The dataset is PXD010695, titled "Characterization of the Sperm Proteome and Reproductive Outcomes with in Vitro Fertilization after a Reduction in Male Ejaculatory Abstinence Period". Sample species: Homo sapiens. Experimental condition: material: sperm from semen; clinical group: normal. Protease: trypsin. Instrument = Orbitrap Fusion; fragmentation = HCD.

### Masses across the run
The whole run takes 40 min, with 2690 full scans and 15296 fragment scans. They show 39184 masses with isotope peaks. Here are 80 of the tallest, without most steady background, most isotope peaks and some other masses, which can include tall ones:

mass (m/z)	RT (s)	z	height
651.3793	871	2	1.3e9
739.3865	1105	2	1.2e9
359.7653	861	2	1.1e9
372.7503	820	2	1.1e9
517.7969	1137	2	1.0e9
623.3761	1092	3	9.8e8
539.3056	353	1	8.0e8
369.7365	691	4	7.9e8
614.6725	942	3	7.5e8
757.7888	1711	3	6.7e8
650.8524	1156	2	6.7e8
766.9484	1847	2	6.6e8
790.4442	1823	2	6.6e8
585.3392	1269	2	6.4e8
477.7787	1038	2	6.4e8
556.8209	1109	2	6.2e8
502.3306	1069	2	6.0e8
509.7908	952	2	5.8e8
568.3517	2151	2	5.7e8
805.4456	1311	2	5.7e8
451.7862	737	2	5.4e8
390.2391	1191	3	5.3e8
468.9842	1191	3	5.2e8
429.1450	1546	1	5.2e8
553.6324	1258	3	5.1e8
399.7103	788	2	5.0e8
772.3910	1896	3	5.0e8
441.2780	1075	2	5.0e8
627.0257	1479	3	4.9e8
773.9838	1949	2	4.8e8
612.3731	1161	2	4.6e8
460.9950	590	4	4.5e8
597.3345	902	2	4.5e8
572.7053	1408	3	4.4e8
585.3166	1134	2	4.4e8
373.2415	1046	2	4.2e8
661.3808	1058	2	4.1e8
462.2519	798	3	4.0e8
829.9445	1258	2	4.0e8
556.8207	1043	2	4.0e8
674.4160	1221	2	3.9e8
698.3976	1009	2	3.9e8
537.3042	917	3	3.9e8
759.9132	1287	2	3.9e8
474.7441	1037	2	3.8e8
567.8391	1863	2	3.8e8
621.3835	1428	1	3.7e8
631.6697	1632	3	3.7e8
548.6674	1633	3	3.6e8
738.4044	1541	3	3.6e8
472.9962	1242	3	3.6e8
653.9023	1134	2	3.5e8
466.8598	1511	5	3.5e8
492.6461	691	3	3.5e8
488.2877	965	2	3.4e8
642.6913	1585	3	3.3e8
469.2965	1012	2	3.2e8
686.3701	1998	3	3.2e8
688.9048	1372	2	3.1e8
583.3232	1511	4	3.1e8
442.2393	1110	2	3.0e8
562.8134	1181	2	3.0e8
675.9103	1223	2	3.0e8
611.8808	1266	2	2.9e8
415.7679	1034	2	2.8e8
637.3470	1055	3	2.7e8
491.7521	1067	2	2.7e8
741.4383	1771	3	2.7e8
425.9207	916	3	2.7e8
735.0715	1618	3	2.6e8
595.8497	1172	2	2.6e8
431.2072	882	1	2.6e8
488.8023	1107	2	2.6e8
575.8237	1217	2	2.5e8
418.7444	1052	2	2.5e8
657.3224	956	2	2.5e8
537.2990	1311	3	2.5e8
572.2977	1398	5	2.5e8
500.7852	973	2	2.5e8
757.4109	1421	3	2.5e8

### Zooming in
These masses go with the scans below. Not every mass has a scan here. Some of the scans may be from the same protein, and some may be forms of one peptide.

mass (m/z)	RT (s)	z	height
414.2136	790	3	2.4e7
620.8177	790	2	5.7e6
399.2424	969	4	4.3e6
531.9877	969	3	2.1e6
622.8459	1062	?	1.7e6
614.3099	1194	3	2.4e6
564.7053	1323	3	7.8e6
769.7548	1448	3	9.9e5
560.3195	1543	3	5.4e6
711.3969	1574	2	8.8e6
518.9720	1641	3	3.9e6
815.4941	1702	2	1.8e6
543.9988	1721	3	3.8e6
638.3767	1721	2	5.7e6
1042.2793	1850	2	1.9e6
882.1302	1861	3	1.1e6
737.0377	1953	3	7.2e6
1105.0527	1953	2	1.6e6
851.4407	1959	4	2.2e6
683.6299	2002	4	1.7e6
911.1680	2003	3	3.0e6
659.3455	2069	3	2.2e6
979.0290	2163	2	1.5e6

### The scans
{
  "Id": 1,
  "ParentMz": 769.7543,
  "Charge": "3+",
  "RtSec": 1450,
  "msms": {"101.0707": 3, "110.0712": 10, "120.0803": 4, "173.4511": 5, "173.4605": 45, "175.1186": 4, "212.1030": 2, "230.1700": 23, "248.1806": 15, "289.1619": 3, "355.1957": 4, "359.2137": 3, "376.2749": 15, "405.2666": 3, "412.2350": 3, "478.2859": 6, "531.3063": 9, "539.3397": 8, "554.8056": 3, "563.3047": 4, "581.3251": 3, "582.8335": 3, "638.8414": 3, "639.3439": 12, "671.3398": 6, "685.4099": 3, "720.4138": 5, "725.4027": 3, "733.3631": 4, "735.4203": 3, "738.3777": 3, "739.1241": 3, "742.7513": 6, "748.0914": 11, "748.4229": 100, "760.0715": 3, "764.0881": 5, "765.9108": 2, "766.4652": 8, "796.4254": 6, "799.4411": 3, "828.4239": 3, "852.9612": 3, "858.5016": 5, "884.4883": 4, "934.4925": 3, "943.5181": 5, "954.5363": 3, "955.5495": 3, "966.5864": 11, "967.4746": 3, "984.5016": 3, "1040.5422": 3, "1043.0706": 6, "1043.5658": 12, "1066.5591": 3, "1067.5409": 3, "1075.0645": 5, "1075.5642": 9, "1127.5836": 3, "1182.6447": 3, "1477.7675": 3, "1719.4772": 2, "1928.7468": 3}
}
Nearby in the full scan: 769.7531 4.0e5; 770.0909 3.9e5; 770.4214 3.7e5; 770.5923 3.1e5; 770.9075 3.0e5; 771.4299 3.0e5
Fragment ions: 748.4229 p-CH4SO+++, 230.1700 whole tag, 376.2749 y1+, 966.5864 y6+, 539.3397 y2+, 766.4652 y4+, 671.3398 b7++, 478.2859 a2+, 764.0881 p-NH3+++, 120.0803 immonium F, 563.3047 b5++, 359.2137 b1+, 828.4239 b10++, 1182.6447 y8+, 582.8335 y8-H2O++
Peptide matches:
1. (tmt)-EFM(ox)K(tmt)DTDSINLYK(tmt): 99%
Source protein: Exportin-1 (XPO1, O14980)

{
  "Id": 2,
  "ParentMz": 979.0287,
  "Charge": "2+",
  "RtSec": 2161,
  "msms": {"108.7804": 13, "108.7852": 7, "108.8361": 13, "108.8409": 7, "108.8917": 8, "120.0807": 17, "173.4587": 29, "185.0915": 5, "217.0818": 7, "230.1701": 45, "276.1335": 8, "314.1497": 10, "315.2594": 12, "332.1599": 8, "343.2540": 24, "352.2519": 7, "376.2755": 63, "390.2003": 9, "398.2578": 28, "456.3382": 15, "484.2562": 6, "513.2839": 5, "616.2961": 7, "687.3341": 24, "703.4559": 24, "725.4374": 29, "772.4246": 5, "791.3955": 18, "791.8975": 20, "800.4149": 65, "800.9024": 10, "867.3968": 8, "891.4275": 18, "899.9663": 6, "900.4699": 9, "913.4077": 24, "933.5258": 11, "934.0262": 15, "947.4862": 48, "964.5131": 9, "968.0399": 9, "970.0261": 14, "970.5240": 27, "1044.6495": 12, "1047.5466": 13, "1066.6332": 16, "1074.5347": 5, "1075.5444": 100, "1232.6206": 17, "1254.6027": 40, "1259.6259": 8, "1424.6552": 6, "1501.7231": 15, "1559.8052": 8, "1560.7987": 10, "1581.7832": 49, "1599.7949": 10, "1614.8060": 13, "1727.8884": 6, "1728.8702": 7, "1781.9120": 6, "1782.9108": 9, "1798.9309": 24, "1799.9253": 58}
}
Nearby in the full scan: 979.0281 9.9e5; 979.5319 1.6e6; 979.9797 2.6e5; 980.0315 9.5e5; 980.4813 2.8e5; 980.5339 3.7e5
Fragment ions: 376.2755 y1+, 1581.7832 b11+, 230.1701 whole tag, 1254.6027 b8+, 970.5240 p-NH3++, 343.2540 b1+, 703.4559 y4+, 891.4275 b5+, 1066.6332 y7+, 456.3382 b2+, 1501.7231 y10+, 970.0261 p-H2O++, 1614.8060 y11+, 315.2594 a1+
Peptide matches:
1. (tmt)-LIC(cam)C(cam)DILDVLDK(tmt) + a sodium ion in place of a proton (+21.982 Da) (site open): 40%
Source protein: 14-3-3 protein epsilon (YWHAE, P62258), if the peptide is right

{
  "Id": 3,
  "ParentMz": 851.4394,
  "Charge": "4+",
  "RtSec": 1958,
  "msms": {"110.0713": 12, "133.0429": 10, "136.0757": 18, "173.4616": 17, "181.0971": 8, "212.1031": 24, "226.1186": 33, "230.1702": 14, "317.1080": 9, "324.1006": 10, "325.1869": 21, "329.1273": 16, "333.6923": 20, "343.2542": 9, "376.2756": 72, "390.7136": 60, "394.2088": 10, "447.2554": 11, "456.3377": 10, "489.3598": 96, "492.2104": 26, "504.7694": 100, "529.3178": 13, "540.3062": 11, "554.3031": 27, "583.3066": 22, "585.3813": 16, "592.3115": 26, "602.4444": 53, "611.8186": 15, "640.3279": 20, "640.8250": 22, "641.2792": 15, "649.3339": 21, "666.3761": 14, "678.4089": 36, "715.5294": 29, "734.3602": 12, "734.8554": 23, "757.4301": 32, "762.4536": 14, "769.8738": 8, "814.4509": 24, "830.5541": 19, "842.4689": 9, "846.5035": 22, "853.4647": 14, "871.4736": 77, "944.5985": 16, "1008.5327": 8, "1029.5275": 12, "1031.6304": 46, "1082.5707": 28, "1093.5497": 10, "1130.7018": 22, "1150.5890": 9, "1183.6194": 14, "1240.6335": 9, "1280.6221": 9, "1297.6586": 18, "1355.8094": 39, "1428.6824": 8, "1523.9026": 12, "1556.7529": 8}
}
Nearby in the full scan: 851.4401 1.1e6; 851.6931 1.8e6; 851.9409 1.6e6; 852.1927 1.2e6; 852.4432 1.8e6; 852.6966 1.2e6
Fragment ions: 489.3598 y2+, 871.4736 b7+, 376.2756 y1+, 602.4444 y3+, 1031.6304 y7+, 1355.8094 y10+, 678.4089 y10++, 226.1186 internal PQ, 757.4301 b5+, 715.5294 y4+, 1082.5707 b9+, 814.4509 b6+, 212.1031 internal PN, 1130.7018 y8+, 325.1869 internal PQV, 830.5541 y5+, 1297.6586 b12+, 136.0757 immonium Y, 585.3813 b3+, 329.1273 internal C(cam)PA, 944.5985 y6+, 762.4536 y12++, 230.1702 whole tag, 853.4647 b7-H2O+, 1183.6194 b10+, 1523.9026 y12+, 324.1006 internal YC(cam), 133.0429 immonium C(cam), 456.3377 b2+, 394.2088 internal PAPQ, 1280.6221 b12-NH3+, 1240.6335 b11+, 343.2542 b1+, 842.4689 y13++, 317.1080 internal SND, 1556.7529 b15+
Peptide matches:
1. (tmt)-LLEGDGGPNTGGMGAYC(cam)PAPQVSNDLLLK(tmt): 99%
Source protein: Trifunctional purine biosynthetic protein adenosine-3 (GART, P22102)

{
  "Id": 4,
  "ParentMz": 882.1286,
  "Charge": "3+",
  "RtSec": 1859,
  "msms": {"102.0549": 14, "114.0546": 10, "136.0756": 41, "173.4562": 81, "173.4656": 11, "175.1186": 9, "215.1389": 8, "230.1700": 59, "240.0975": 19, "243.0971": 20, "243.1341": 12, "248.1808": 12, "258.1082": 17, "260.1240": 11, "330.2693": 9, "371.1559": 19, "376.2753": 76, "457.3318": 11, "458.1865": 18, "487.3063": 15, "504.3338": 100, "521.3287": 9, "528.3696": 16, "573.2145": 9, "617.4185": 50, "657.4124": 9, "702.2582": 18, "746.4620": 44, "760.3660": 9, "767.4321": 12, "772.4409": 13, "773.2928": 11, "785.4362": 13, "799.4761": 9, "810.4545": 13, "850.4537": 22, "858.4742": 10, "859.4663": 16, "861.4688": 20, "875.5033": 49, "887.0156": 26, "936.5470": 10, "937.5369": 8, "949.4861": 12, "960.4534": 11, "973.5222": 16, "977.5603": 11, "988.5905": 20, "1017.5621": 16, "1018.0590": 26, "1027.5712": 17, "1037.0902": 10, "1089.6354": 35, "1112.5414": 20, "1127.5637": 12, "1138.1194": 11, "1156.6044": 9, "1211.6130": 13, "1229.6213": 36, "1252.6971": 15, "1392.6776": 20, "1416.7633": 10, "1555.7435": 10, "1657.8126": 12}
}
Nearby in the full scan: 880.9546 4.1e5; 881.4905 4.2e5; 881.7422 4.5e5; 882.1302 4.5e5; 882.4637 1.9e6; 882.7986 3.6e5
Fragment ions: 504.3338 y2+, 376.2753 y1+, 230.1700 whole tag, 617.4185 y3+, 875.5033 y5+, 746.4620 y4+, 136.0756 immonium Y, 1229.6213 b9+, 1089.6354 y7+, 887.0156 y10++, 243.0971 b2+, 1392.6776 b10+, 988.5905 y6+, 240.0975 internal EQ-H2O, 371.1559 b3+, 458.1865 b4+, 702.2582 b6+, 258.1082 internal EQ, 528.3696 internal AVK(tmt), 1252.6971 y8+, 487.3063 y2-NH3+, 102.0549 immonium E, 785.4362 internal K(tmt)YYT, 1211.6130 b9-H2O+, 243.1341 internal LE, 773.2928 b7+, 457.3318 internal VK(tmt), 858.4742 y5-NH3+, 936.5470 y11++, 1555.7435 b11+, 114.0546 b1+, 573.2145 b5+, 657.4124 internal EAVK(tmt), 521.3287 internal K(tmt)Y, 215.1389 internal TL
Peptide matches:
1. (ac)-AEQSDEAVK(tmt)YYTLEEIQK(tmt): 99%
Source protein: Cytochrome b5 (CYB5A, P00167)

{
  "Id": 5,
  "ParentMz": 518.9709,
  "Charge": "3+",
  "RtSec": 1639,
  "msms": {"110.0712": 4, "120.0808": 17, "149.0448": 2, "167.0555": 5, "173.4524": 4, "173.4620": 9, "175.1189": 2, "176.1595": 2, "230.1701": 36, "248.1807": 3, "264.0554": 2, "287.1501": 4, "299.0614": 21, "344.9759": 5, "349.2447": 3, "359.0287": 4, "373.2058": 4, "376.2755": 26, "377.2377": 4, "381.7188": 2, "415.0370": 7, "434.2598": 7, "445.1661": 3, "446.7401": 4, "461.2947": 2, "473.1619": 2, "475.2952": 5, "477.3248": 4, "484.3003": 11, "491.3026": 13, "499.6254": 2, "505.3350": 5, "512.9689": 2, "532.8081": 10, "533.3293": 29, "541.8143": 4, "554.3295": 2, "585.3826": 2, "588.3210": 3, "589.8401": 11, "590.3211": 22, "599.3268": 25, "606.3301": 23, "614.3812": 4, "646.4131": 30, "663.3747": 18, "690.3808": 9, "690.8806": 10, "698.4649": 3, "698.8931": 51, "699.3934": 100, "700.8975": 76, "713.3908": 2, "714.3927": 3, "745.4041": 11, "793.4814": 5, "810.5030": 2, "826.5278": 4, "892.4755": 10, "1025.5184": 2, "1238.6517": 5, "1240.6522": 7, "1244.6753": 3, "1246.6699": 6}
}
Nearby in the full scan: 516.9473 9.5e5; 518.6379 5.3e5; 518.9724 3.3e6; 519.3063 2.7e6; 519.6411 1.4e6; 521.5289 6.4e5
Fragment ions: 230.1701 whole tag, 646.4131 b4+, 533.3293 b3+, 376.2755 y1+, 606.3301 y3+, 590.3211 b8++, 120.0808 immonium F, 491.3026 y2+, 589.8401 y8++, 745.4041 y4-NH3+, 532.8081 b7++, 892.4755 y5-NH3+, 434.2598 b2+, 793.4814 b5+, 505.3350 a3+, 475.2952 b6++, 373.2058 y4-NH3++, 377.2377 b1+, 446.7401 y5-NH3++, 588.3210 y3-H2O+, 349.2447 a1+, 381.7188 y4++, 512.9689 p-H2O+++
Peptide matches:
1. (tmt)-FGVLFRDDK(tmt): 99%
Source protein: Costars family protein ABRACL (ABRACL, Q9P1F3)

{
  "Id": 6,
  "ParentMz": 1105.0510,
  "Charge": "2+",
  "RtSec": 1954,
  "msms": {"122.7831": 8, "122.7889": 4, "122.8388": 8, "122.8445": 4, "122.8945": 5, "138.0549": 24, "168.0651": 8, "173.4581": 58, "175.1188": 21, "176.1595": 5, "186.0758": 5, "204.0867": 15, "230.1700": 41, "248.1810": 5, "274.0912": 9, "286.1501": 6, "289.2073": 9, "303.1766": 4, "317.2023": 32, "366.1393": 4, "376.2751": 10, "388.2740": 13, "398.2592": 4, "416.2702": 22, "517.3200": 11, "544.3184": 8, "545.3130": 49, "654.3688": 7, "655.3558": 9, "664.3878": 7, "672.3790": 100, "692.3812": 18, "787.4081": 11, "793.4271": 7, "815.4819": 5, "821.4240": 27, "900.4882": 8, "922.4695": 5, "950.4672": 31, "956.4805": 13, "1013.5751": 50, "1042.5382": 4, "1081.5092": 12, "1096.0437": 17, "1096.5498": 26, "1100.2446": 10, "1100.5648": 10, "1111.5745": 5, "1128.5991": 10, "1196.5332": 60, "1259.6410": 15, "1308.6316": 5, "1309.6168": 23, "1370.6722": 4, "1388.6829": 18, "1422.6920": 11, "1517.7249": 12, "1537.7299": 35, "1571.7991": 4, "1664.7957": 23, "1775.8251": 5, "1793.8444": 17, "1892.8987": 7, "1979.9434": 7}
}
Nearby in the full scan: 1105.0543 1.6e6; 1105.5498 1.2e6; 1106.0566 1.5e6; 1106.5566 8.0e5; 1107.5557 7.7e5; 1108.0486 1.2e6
Fragment ions: 672.3790 y6+, 1196.5332 b8+, 1013.5751 y9+, 545.3130 b3+, 230.1700 whole tag, 1537.7299 b11+, 317.2023 b1+, 950.4672 b6+, 821.4240 b5+, 1096.5498 p-NH3++, 1309.6168 b9+, 1664.7957 y14+, 416.2702 b2+, 175.1188 y1+, 1388.6829 y12+, 692.3812 b4+, 1793.8444 b14+, 1096.0437 p-H2O++, 1259.6410 y11+, 388.2740 a2+, 1517.7249 y13+, 1081.5092 b7+, 787.4081 y7+, 1422.6920 b10+, 517.3200 a3+, 1128.5991 y10+, 655.3558 y6-NH3+, 289.2073 a1+, 544.3184 y5+, 900.4882 y8+, 793.4271 a5+, 1892.8987 y16+, 664.3878 a4+, 286.1501 y2-NH3+, 1111.5745 y10-NH3+, 922.4695 a6+, 1775.8251 b14-H2O+, 398.2592 b2-H2O+, 303.1766 y2+, 1370.6722 y12-H2O+
Peptide matches:
1. (tmt)-SVEFEEMDILDQGALQR: 99%
Source protein: UDP-glucose 4-epimerase (GALE, Q14376)

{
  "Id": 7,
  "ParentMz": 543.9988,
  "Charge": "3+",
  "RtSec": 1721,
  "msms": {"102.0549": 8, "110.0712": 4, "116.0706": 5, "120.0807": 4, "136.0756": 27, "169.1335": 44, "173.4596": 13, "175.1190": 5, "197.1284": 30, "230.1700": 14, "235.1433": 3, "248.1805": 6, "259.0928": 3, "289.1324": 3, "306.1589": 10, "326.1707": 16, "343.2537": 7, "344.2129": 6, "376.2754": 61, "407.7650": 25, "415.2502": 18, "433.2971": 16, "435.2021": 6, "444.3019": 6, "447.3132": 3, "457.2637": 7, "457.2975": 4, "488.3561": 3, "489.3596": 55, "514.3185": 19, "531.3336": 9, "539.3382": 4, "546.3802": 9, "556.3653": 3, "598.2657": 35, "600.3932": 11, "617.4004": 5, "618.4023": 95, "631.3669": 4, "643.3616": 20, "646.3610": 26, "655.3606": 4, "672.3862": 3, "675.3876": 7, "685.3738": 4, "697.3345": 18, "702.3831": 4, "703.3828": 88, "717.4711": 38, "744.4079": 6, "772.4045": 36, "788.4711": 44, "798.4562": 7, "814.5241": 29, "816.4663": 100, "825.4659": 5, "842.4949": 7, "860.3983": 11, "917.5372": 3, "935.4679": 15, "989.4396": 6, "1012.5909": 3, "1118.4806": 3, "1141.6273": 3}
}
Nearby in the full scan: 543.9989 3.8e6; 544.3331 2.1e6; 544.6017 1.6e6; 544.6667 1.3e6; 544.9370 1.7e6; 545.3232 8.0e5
Fragment ions: 816.4663 b6+, 618.4023 y3+, 703.3828 b5+, 376.2754 y1+, 489.3596 y2+, 169.1335 internal PV-CO, 788.4711 a6+, 717.4711 y4+, 197.1284 internal PV, 814.5241 y5+, 646.3610 b4+, 407.7650 y5++, 326.1707 internal PVE, 230.1700 whole tag, 600.3932 y3-H2O+, 531.3336 b3+, 102.0549 immonium E, 798.4562 b6-H2O+, 675.3876 a5+, 343.2537 b1+, 444.3019 b2+, 685.3738 b5-H2O+, 1141.6273 b9+, 1012.5909 b8+
Peptide matches:
1. (tmt)-LTSN(deam)GLPVELK(tmt): 99%
Source protein: Leucine-rich repeat-containing protein 18 (LRRC18, Q8N456)

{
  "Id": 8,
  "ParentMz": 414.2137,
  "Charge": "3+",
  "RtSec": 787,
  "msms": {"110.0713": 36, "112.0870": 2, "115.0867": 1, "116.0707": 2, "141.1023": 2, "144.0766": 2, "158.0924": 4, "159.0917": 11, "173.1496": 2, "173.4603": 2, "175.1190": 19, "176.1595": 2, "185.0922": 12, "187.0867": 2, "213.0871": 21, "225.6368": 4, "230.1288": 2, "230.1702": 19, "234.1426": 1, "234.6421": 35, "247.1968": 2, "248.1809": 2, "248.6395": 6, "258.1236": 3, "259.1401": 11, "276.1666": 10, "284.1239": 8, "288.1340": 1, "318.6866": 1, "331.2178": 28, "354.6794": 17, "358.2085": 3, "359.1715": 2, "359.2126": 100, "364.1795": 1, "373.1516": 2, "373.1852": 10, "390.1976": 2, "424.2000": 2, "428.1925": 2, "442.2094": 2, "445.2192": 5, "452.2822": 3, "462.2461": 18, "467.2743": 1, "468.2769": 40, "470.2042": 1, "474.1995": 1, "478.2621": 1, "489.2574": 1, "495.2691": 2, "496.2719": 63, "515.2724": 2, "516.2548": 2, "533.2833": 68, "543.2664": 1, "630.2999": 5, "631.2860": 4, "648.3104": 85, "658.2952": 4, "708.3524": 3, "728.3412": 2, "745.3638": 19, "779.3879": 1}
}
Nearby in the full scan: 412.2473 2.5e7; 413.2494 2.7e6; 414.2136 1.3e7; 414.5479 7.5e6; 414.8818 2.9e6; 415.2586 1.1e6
Fragment ions: 359.2126 b1+, 648.3104 y5+, 533.2833 y4+, 496.2719 b2+, 468.2769 a2+, 110.0713 immonium H, 331.2178 a1+, 213.0871 internal PD, 175.1190 y1+, 230.1702 whole tag, 745.3638 y6+, 462.2461 y3+, 354.6794 b4++, 185.0922 internal PD-CO, 259.1401 y2-NH3+, 159.0917 immonium W, 276.1666 y2+, 373.1852 y6++, 284.1239 internal PDA, 248.6395 b2++, 630.2999 y5-H2O+, 445.2192 y3-NH3+, 158.0924 y1-NH3+, 631.2860 y5-NH3+, 258.1236 internal AW, 708.3524 b4+, 112.0870 immonium R-NH3, 516.2548 y4-NH3+, 390.1976 b5++, 230.1288 internal AW-CO, 373.1516 internal DAW, 728.3412 y6-NH3+, 359.1715 internal AWT, 515.2724 y4-H2O+, 288.1340 internal WT, 779.3879 b5+, 364.1795 y6-H2O++, 474.1995 internal DAWT, 478.2621 b2-H2O+, 470.2042 internal PDAW
Peptide matches:
1. (tmt)-EHPDAWTR: 99%
Source protein: Exportin-1 (XPO1, O14980)

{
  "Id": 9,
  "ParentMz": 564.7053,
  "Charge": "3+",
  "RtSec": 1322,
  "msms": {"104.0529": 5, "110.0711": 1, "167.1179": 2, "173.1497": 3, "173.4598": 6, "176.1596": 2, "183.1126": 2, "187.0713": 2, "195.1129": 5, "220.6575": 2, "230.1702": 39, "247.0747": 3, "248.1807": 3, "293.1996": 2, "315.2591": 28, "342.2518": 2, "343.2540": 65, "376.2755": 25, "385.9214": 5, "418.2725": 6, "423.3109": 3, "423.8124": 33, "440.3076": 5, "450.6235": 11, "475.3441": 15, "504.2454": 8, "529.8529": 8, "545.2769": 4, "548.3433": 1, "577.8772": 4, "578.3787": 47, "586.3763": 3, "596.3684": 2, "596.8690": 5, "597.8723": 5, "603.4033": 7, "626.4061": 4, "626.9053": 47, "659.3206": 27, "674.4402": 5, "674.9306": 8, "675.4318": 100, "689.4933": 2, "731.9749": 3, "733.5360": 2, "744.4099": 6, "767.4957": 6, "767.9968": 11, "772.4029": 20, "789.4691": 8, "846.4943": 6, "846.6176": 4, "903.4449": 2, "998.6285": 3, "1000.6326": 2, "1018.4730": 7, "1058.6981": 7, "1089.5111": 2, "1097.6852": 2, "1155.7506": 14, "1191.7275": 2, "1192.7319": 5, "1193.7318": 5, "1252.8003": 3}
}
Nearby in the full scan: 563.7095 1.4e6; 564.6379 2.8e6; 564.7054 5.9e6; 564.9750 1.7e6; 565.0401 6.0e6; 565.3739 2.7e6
Fragment ions: 675.4318 y8++, 343.2540 b1+, 578.3787 y6++, 626.9053 y7++, 230.1702 whole tag, 423.8124 y3++, 315.2591 a1+, 376.2755 y1+, 1155.7506 y6+, 450.6235 y8+++, 504.2454 internal PPPPD, 529.8529 y5++, 1058.6981 y5+, 846.4943 b6+, 418.2725 y7+++, 195.1129 internal PP, 385.9214 y6+++, 440.3076 b2+, 846.6176 y3+, 586.3763 internal DIK(tmt), 1252.8003 y7+, 167.1179 internal PP-CO, 733.5360 y2+
Peptide matches:
1. (tmt)-LPPPPDIK(tmt)K(tmt): 99%
Source protein: RNA-binding protein FXR1 (FXR1, P51114)
Likely co-fragmented peptide: (tmt)-GEENLMDAQVK(tmt)/3 at m/z 564.64, with 475.3441 y2+, 545.2769 b3+, 603.4033 y3+, 659.3206 b4+, 674.4402 y4+, 772.4029 b5+, 789.4691 y5+, 903.4449 b6+, 1018.4730 b7+, 1089.5111 b8+

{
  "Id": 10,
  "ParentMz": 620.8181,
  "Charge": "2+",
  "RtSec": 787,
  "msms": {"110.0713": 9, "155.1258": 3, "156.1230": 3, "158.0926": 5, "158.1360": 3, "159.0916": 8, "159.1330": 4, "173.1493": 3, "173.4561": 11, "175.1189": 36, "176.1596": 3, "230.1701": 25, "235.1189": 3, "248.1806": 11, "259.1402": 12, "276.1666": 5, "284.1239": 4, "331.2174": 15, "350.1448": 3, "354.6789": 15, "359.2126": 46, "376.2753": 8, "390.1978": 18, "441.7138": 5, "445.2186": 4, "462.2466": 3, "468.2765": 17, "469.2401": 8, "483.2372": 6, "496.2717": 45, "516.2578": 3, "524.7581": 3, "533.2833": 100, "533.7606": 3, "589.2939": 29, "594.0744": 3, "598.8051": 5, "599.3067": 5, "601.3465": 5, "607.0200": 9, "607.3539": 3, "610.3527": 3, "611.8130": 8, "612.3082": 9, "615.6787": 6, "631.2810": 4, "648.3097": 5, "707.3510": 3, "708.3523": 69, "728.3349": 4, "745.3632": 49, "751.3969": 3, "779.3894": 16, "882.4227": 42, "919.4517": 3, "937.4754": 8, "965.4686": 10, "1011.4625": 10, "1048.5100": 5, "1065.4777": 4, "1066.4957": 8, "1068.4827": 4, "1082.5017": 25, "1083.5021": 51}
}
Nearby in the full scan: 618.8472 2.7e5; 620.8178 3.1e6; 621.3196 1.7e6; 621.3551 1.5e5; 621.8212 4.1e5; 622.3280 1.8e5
Same neutral mass as scan 8, in a different charge state and at about the same time. Shared peaks include that scan's b5+, b5++, y1+, y2+, y3+, y4+, y5+ and y6+.
Fragment ions: 533.2833 y4+, 708.3523 b4+, 745.3632 y6+, 359.2126 b1+, 496.2717 b2+, 882.4227 y7+, 175.1189 y1+, 230.1701 whole tag, 390.1978 b5++, 468.2765 a2+, 779.3894 b5+, 331.2174 a1+, 354.6789 b4++, 259.1402 y2-NH3+, 965.4686 b6+, 612.3082 p-NH3++, 110.0713 immonium H, 937.4754 a6+, 159.0916 immonium W, 611.8130 p-H2O++, 483.2372 b6++, 441.7138 y7++, 158.0926 y1-NH3+, 1048.5100 b7-H2O+, 648.3097 y5+, 276.1666 y2+, 284.1239 internal PDA, 445.2186 y3-NH3+, 728.3349 y6-NH3+, 631.2810 y5-NH3+, 751.3969 a5+, 524.7581 b7-H2O++, 350.1448 internal HPD, 533.7606 b7++, 516.2578 y4-NH3+, 235.1189 internal HP, 462.2466 y3+
Peptide matches:
1. (tmt)-EHPDAWTR: 99%
Source protein: Exportin-1 (XPO1, O14980)

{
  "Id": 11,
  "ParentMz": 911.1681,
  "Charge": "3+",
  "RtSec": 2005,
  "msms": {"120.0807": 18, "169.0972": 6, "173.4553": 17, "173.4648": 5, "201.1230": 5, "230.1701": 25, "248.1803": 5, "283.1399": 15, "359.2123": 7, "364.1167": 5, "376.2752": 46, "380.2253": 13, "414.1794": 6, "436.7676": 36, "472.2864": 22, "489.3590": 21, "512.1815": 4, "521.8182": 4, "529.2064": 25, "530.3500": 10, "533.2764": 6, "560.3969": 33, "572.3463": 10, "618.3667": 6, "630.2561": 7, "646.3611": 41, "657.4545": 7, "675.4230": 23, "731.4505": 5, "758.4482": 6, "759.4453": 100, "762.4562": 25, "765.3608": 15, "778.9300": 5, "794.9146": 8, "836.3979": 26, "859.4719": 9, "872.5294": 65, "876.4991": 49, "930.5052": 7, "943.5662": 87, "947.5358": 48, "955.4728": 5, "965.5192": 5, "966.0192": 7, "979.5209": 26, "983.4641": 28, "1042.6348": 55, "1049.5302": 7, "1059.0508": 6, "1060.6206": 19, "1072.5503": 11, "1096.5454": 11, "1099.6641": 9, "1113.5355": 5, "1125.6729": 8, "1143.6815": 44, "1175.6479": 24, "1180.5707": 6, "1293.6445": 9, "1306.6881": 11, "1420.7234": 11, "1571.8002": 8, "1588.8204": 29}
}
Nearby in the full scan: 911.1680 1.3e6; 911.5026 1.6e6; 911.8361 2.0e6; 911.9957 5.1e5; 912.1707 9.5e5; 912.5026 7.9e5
Fragment ions: 759.4453 b5+, 943.5662 b7+, 872.5294 b6+, 1042.6348 b8+, 876.4991 y6+, 947.5358 y7+, 376.2752 y1+, 1143.6815 b9+, 646.3611 b4+, 560.3969 y3+, 1588.8204 y13+, 529.2064 internal PANMD, 762.4562 y5+, 230.1701 whole tag, 1175.6479 y9+, 675.4230 y4+, 489.3590 y2+, 1060.6206 y8+, 283.1399 internal PAN, 1306.6881 y10+, 1420.7234 y11+, 859.4719 y6-NH3+, 794.9146 y13++, 1571.8002 y13-NH3+, 1125.6729 b9-H2O+, 359.2123 b1+, 414.1794 internal PANM, 169.0972 internal PA, 618.3667 a4+, 533.2764 b3+, 731.4505 a5+, 201.1230 internal SL
Peptide matches:
1. (tmt)-ESSLILAVTPANMDLANSDALK(tmt): 99%
Source protein: Dynamin-2 (DNM2, P50570)

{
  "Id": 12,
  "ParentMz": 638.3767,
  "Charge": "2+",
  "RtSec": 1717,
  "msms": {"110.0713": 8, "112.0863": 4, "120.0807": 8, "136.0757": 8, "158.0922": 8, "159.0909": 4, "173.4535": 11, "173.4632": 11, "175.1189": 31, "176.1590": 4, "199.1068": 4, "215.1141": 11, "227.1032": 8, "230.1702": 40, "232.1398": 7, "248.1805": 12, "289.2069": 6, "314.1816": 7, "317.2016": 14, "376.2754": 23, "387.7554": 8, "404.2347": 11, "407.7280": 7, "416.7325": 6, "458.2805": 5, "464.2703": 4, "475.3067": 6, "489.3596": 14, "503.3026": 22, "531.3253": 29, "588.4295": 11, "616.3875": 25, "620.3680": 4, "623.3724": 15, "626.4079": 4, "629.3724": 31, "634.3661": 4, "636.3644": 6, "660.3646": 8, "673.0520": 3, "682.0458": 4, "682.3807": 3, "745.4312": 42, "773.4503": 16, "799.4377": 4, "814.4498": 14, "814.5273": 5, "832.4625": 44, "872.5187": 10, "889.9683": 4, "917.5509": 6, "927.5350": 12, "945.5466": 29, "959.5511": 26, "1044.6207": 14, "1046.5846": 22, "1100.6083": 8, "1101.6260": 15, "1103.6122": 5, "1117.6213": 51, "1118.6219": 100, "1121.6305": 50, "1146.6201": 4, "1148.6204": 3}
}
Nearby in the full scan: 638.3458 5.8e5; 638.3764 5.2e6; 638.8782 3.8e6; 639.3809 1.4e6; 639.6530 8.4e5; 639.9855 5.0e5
Fragment ions: 832.4625 b6+, 745.4312 b5+, 230.1702 whole tag, 175.1189 y1+, 629.3724 p-H2O++, 945.5466 b7+, 531.3253 y5+, 959.5511 y9+, 616.3875 b4+, 503.3026 b3+, 773.4503 y7+, 1101.6260 b9+, 317.2016 b1+, 814.4498 b6-H2O+, 1044.6207 b8+, 927.5350 b7-H2O+, 404.2347 b2+, 215.1141 y2-NH3+, 872.5187 y8+, 158.0922 y1-NH3+, 660.3646 y6+, 314.1816 y3-NH3+, 232.1398 y2+, 475.3067 a3+, 289.2069 a1+, 917.5509 a7+, 112.0863 immonium R-NH3
Peptide matches:
1. (tmt)-SSVLESLVGR: 99%
Source protein: Dynamin-1-like protein (DNM1L, O00429)

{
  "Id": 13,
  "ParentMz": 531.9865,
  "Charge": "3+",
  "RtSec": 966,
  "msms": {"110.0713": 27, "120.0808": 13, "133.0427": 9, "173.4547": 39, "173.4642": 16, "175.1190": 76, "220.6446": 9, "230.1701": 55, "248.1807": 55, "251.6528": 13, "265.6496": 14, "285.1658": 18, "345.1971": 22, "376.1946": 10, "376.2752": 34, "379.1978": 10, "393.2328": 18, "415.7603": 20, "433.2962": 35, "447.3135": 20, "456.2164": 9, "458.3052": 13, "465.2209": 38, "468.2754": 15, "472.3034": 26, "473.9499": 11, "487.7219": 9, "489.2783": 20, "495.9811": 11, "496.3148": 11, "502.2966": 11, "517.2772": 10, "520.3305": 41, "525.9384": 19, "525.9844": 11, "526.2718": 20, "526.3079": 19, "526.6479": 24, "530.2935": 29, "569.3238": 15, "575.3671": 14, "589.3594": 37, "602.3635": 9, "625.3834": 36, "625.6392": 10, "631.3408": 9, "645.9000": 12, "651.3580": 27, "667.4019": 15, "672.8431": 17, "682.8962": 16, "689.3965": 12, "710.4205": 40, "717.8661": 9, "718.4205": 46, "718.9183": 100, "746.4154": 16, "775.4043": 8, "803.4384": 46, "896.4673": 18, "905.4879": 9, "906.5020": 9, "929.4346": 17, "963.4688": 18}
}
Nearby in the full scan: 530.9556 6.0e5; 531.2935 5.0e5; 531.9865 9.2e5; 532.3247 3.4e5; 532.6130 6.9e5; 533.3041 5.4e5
Fragment ions: 175.1190 y1+, 230.1701 whole tag, 710.4205 b8++, 589.3594 b6++, 625.3834 y8++, 110.0713 immonium H, 651.3580 y5+, 472.3034 b4++, 345.1971 b1+, 415.7603 b3++, 526.3079 p-NH3+++, 645.9000 b7++, 525.9844 p-H2O+++
Peptide matches:
1. (tmt)-DQK(tmt)LPHLER: 99%
Source protein: Trifunctional purine biosynthetic protein adenosine-3 (GART, P22102)
Likely co-fragmented peptide: (tmt)-YHTC(cam)GGSLLNSR/3 at m/z 531.94, with 376.1946 y3+, 489.2783 y4+, 530.2935 b2+, 602.3635 y5+, 631.3408 b3+, 689.3965 y6+, 746.4154 y7+, 803.4384 y8+, 963.4688 y9+

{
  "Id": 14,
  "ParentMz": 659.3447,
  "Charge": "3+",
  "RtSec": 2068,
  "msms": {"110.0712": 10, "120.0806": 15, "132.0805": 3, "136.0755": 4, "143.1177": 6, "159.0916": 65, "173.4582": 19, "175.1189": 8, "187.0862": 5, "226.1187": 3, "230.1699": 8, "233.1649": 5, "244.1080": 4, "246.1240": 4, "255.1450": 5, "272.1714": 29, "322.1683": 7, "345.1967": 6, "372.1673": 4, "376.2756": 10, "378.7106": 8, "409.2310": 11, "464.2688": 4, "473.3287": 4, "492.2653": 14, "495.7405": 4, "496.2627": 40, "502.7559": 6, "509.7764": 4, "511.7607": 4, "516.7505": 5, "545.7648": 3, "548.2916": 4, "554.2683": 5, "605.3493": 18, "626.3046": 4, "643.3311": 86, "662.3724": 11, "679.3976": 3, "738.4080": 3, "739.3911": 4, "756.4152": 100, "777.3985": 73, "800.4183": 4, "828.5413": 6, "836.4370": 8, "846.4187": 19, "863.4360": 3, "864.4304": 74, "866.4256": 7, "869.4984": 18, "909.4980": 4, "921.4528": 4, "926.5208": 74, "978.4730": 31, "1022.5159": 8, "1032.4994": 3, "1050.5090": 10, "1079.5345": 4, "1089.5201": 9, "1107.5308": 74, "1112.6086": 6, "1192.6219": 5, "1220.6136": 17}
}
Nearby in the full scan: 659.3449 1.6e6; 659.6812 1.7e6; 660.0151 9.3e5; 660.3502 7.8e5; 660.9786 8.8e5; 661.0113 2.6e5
Fragment ions: nothing assigned
Peptide matches: no confident match

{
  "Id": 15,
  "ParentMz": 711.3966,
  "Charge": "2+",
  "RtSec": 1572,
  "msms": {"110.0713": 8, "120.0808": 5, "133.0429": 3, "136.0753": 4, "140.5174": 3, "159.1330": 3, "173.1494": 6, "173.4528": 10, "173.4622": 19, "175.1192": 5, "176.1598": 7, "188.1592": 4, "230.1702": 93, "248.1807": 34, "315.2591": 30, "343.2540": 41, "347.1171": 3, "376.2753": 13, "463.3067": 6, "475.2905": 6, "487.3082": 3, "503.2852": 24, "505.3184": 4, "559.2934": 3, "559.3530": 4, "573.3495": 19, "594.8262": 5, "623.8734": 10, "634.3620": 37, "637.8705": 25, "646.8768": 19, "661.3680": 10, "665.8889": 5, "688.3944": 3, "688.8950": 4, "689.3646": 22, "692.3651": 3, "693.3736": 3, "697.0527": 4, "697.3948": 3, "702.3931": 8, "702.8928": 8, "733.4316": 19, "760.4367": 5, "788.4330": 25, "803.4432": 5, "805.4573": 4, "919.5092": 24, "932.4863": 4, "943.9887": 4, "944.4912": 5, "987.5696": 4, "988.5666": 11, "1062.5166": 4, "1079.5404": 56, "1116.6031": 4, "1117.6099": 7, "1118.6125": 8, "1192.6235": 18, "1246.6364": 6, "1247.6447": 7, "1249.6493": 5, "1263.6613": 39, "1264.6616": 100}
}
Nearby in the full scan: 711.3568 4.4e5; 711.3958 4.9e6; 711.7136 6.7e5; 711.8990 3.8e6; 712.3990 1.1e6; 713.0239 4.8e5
Fragment ions: 230.1702 whole tag, 1079.5404 y6+, 343.2540 b1+, 634.3620 y3+, 315.2591 a1+, 637.8705 b6++, 788.4330 b4+, 503.2852 b2+, 919.5092 y5+, 689.3646 b3+, 573.3495 b5++, 733.4316 y4+, 661.3680 a3+, 702.8928 p-H2O++ 13C, 702.3931 p-H2O++, 475.2905 a2+, 803.4432 internal C(cam)WVK(tmt), 760.4367 a4+, 1062.5166 y6-NH3+, 133.0429 immonium C(cam)
Peptide matches:
1. (tmt)-IC(cam)WVK(tmt)EE: 85%
Source protein: Trifunctional purine biosynthetic protein adenosine-3 (GART, P22102)

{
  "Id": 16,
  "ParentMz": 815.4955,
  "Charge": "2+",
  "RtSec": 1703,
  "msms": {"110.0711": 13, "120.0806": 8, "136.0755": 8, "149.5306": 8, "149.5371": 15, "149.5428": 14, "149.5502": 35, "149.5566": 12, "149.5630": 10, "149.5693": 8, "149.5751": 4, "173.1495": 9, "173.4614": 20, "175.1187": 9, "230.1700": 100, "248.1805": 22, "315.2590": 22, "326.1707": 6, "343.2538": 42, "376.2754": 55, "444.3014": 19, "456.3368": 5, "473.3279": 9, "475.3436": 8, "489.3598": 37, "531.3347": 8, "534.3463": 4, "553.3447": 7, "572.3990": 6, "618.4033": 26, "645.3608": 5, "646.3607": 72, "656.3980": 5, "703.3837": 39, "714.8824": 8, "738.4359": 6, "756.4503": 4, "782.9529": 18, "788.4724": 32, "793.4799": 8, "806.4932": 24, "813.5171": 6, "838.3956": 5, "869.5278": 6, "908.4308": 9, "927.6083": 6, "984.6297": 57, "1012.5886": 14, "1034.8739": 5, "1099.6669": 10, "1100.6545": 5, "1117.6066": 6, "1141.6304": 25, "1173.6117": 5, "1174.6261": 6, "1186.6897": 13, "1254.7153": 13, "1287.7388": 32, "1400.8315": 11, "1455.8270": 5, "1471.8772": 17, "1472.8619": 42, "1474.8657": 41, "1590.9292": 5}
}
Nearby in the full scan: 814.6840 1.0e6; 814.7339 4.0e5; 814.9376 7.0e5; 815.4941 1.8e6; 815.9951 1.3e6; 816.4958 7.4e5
Same neutral mass as scan 7, in a different charge state and at about the same time. Shared peaks include that scan's b3+, b4+, b5+, b8+, b9+, y1+, y2+ and y3+.
Fragment ions: 230.1700 whole tag, 646.3607 b4+, 984.6297 y7+, 376.2754 y1+, 343.2538 b1+, 703.3837 b5+, 489.3598 y2+, 1287.7388 y10+, 618.4033 y3+, 1141.6304 b9+, 806.4932 p-H2O++, 315.2590 a1+, 444.3014 b2+, 1012.5886 b8+, 1186.6897 y9+, 1254.7153 b10+, 1099.6669 y8+, 531.3347 b3+, 326.1707 internal PVE, 927.6083 y6+
Peptide matches:
1. (tmt)-LTSN(deam)GLPVELK(tmt): 99%
Source protein: Leucine-rich repeat-containing protein 18 (LRRC18, Q8N456)

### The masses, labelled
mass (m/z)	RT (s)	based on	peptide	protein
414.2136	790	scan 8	(tmt)-EHPDAWTR	XPO1
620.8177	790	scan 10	(tmt)-EHPDAWTR	XPO1
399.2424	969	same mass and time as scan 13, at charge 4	(tmt)-DQK(tmt)LPHLER	GART
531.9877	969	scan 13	(tmt)-DQK(tmt)LPHLER	GART
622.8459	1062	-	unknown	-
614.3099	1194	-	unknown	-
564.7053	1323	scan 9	(tmt)-LPPPPDIK(tmt)K(tmt)	FXR1
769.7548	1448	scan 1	(tmt)-EFM(ox)K(tmt)DTDSINLYK(tmt)	XPO1
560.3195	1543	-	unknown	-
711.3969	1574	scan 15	(tmt)-IC(cam)WVK(tmt)EE	GART
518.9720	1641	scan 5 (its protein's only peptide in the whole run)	(tmt)-FGVLFRDDK(tmt)	ABRACL (rests on one peptide)
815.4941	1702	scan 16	(tmt)-LTSN(deam)GLPVELK(tmt)	LRRC18
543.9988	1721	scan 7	(tmt)-LTSN(deam)GLPVELK(tmt)	LRRC18
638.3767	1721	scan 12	(tmt)-SSVLESLVGR	DNM1L
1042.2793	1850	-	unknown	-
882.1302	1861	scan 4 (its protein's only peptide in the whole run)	(ac)-AEQSDEAVK(tmt)YYTLEEIQK(tmt)	CYB5A (rests on one peptide)
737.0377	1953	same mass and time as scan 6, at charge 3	(tmt)-SVEFEEMDILDQGALQR	GALE
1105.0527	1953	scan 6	(tmt)-SVEFEEMDILDQGALQR	GALE
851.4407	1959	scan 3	(tmt)-LLEGDGGPNTGGMGAYC(cam)PAPQVSNDLLLK(tmt)	GART
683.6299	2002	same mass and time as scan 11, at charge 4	(tmt)-ESSLILAVTPANMDLANSDALK(tmt)	DNM2
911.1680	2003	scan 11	(tmt)-ESSLILAVTPANMDLANSDALK(tmt)	DNM2
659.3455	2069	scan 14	unknown	-
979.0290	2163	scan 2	(tmt)-LIC(cam)C(cam)DILDVLDK(tmt) with a sodium ion in place of a proton (+21.982 Da) (unlocalised) (only a guess)	YWHAE, if the peptide is right

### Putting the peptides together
- Scans 1, 8 and 10: 2 peptides of Exportin-1 (XPO1, O14980). These scans cover residues 55-62 and 443-455 of its 1071 residues.
- Scans 3, 13 and 15: 3 peptides of Trifunctional purine biosynthetic protein adenosine-3 (GART, P22102). These scans cover residues 221-249, 596-604 and 1004-1010 of its 1010 residues.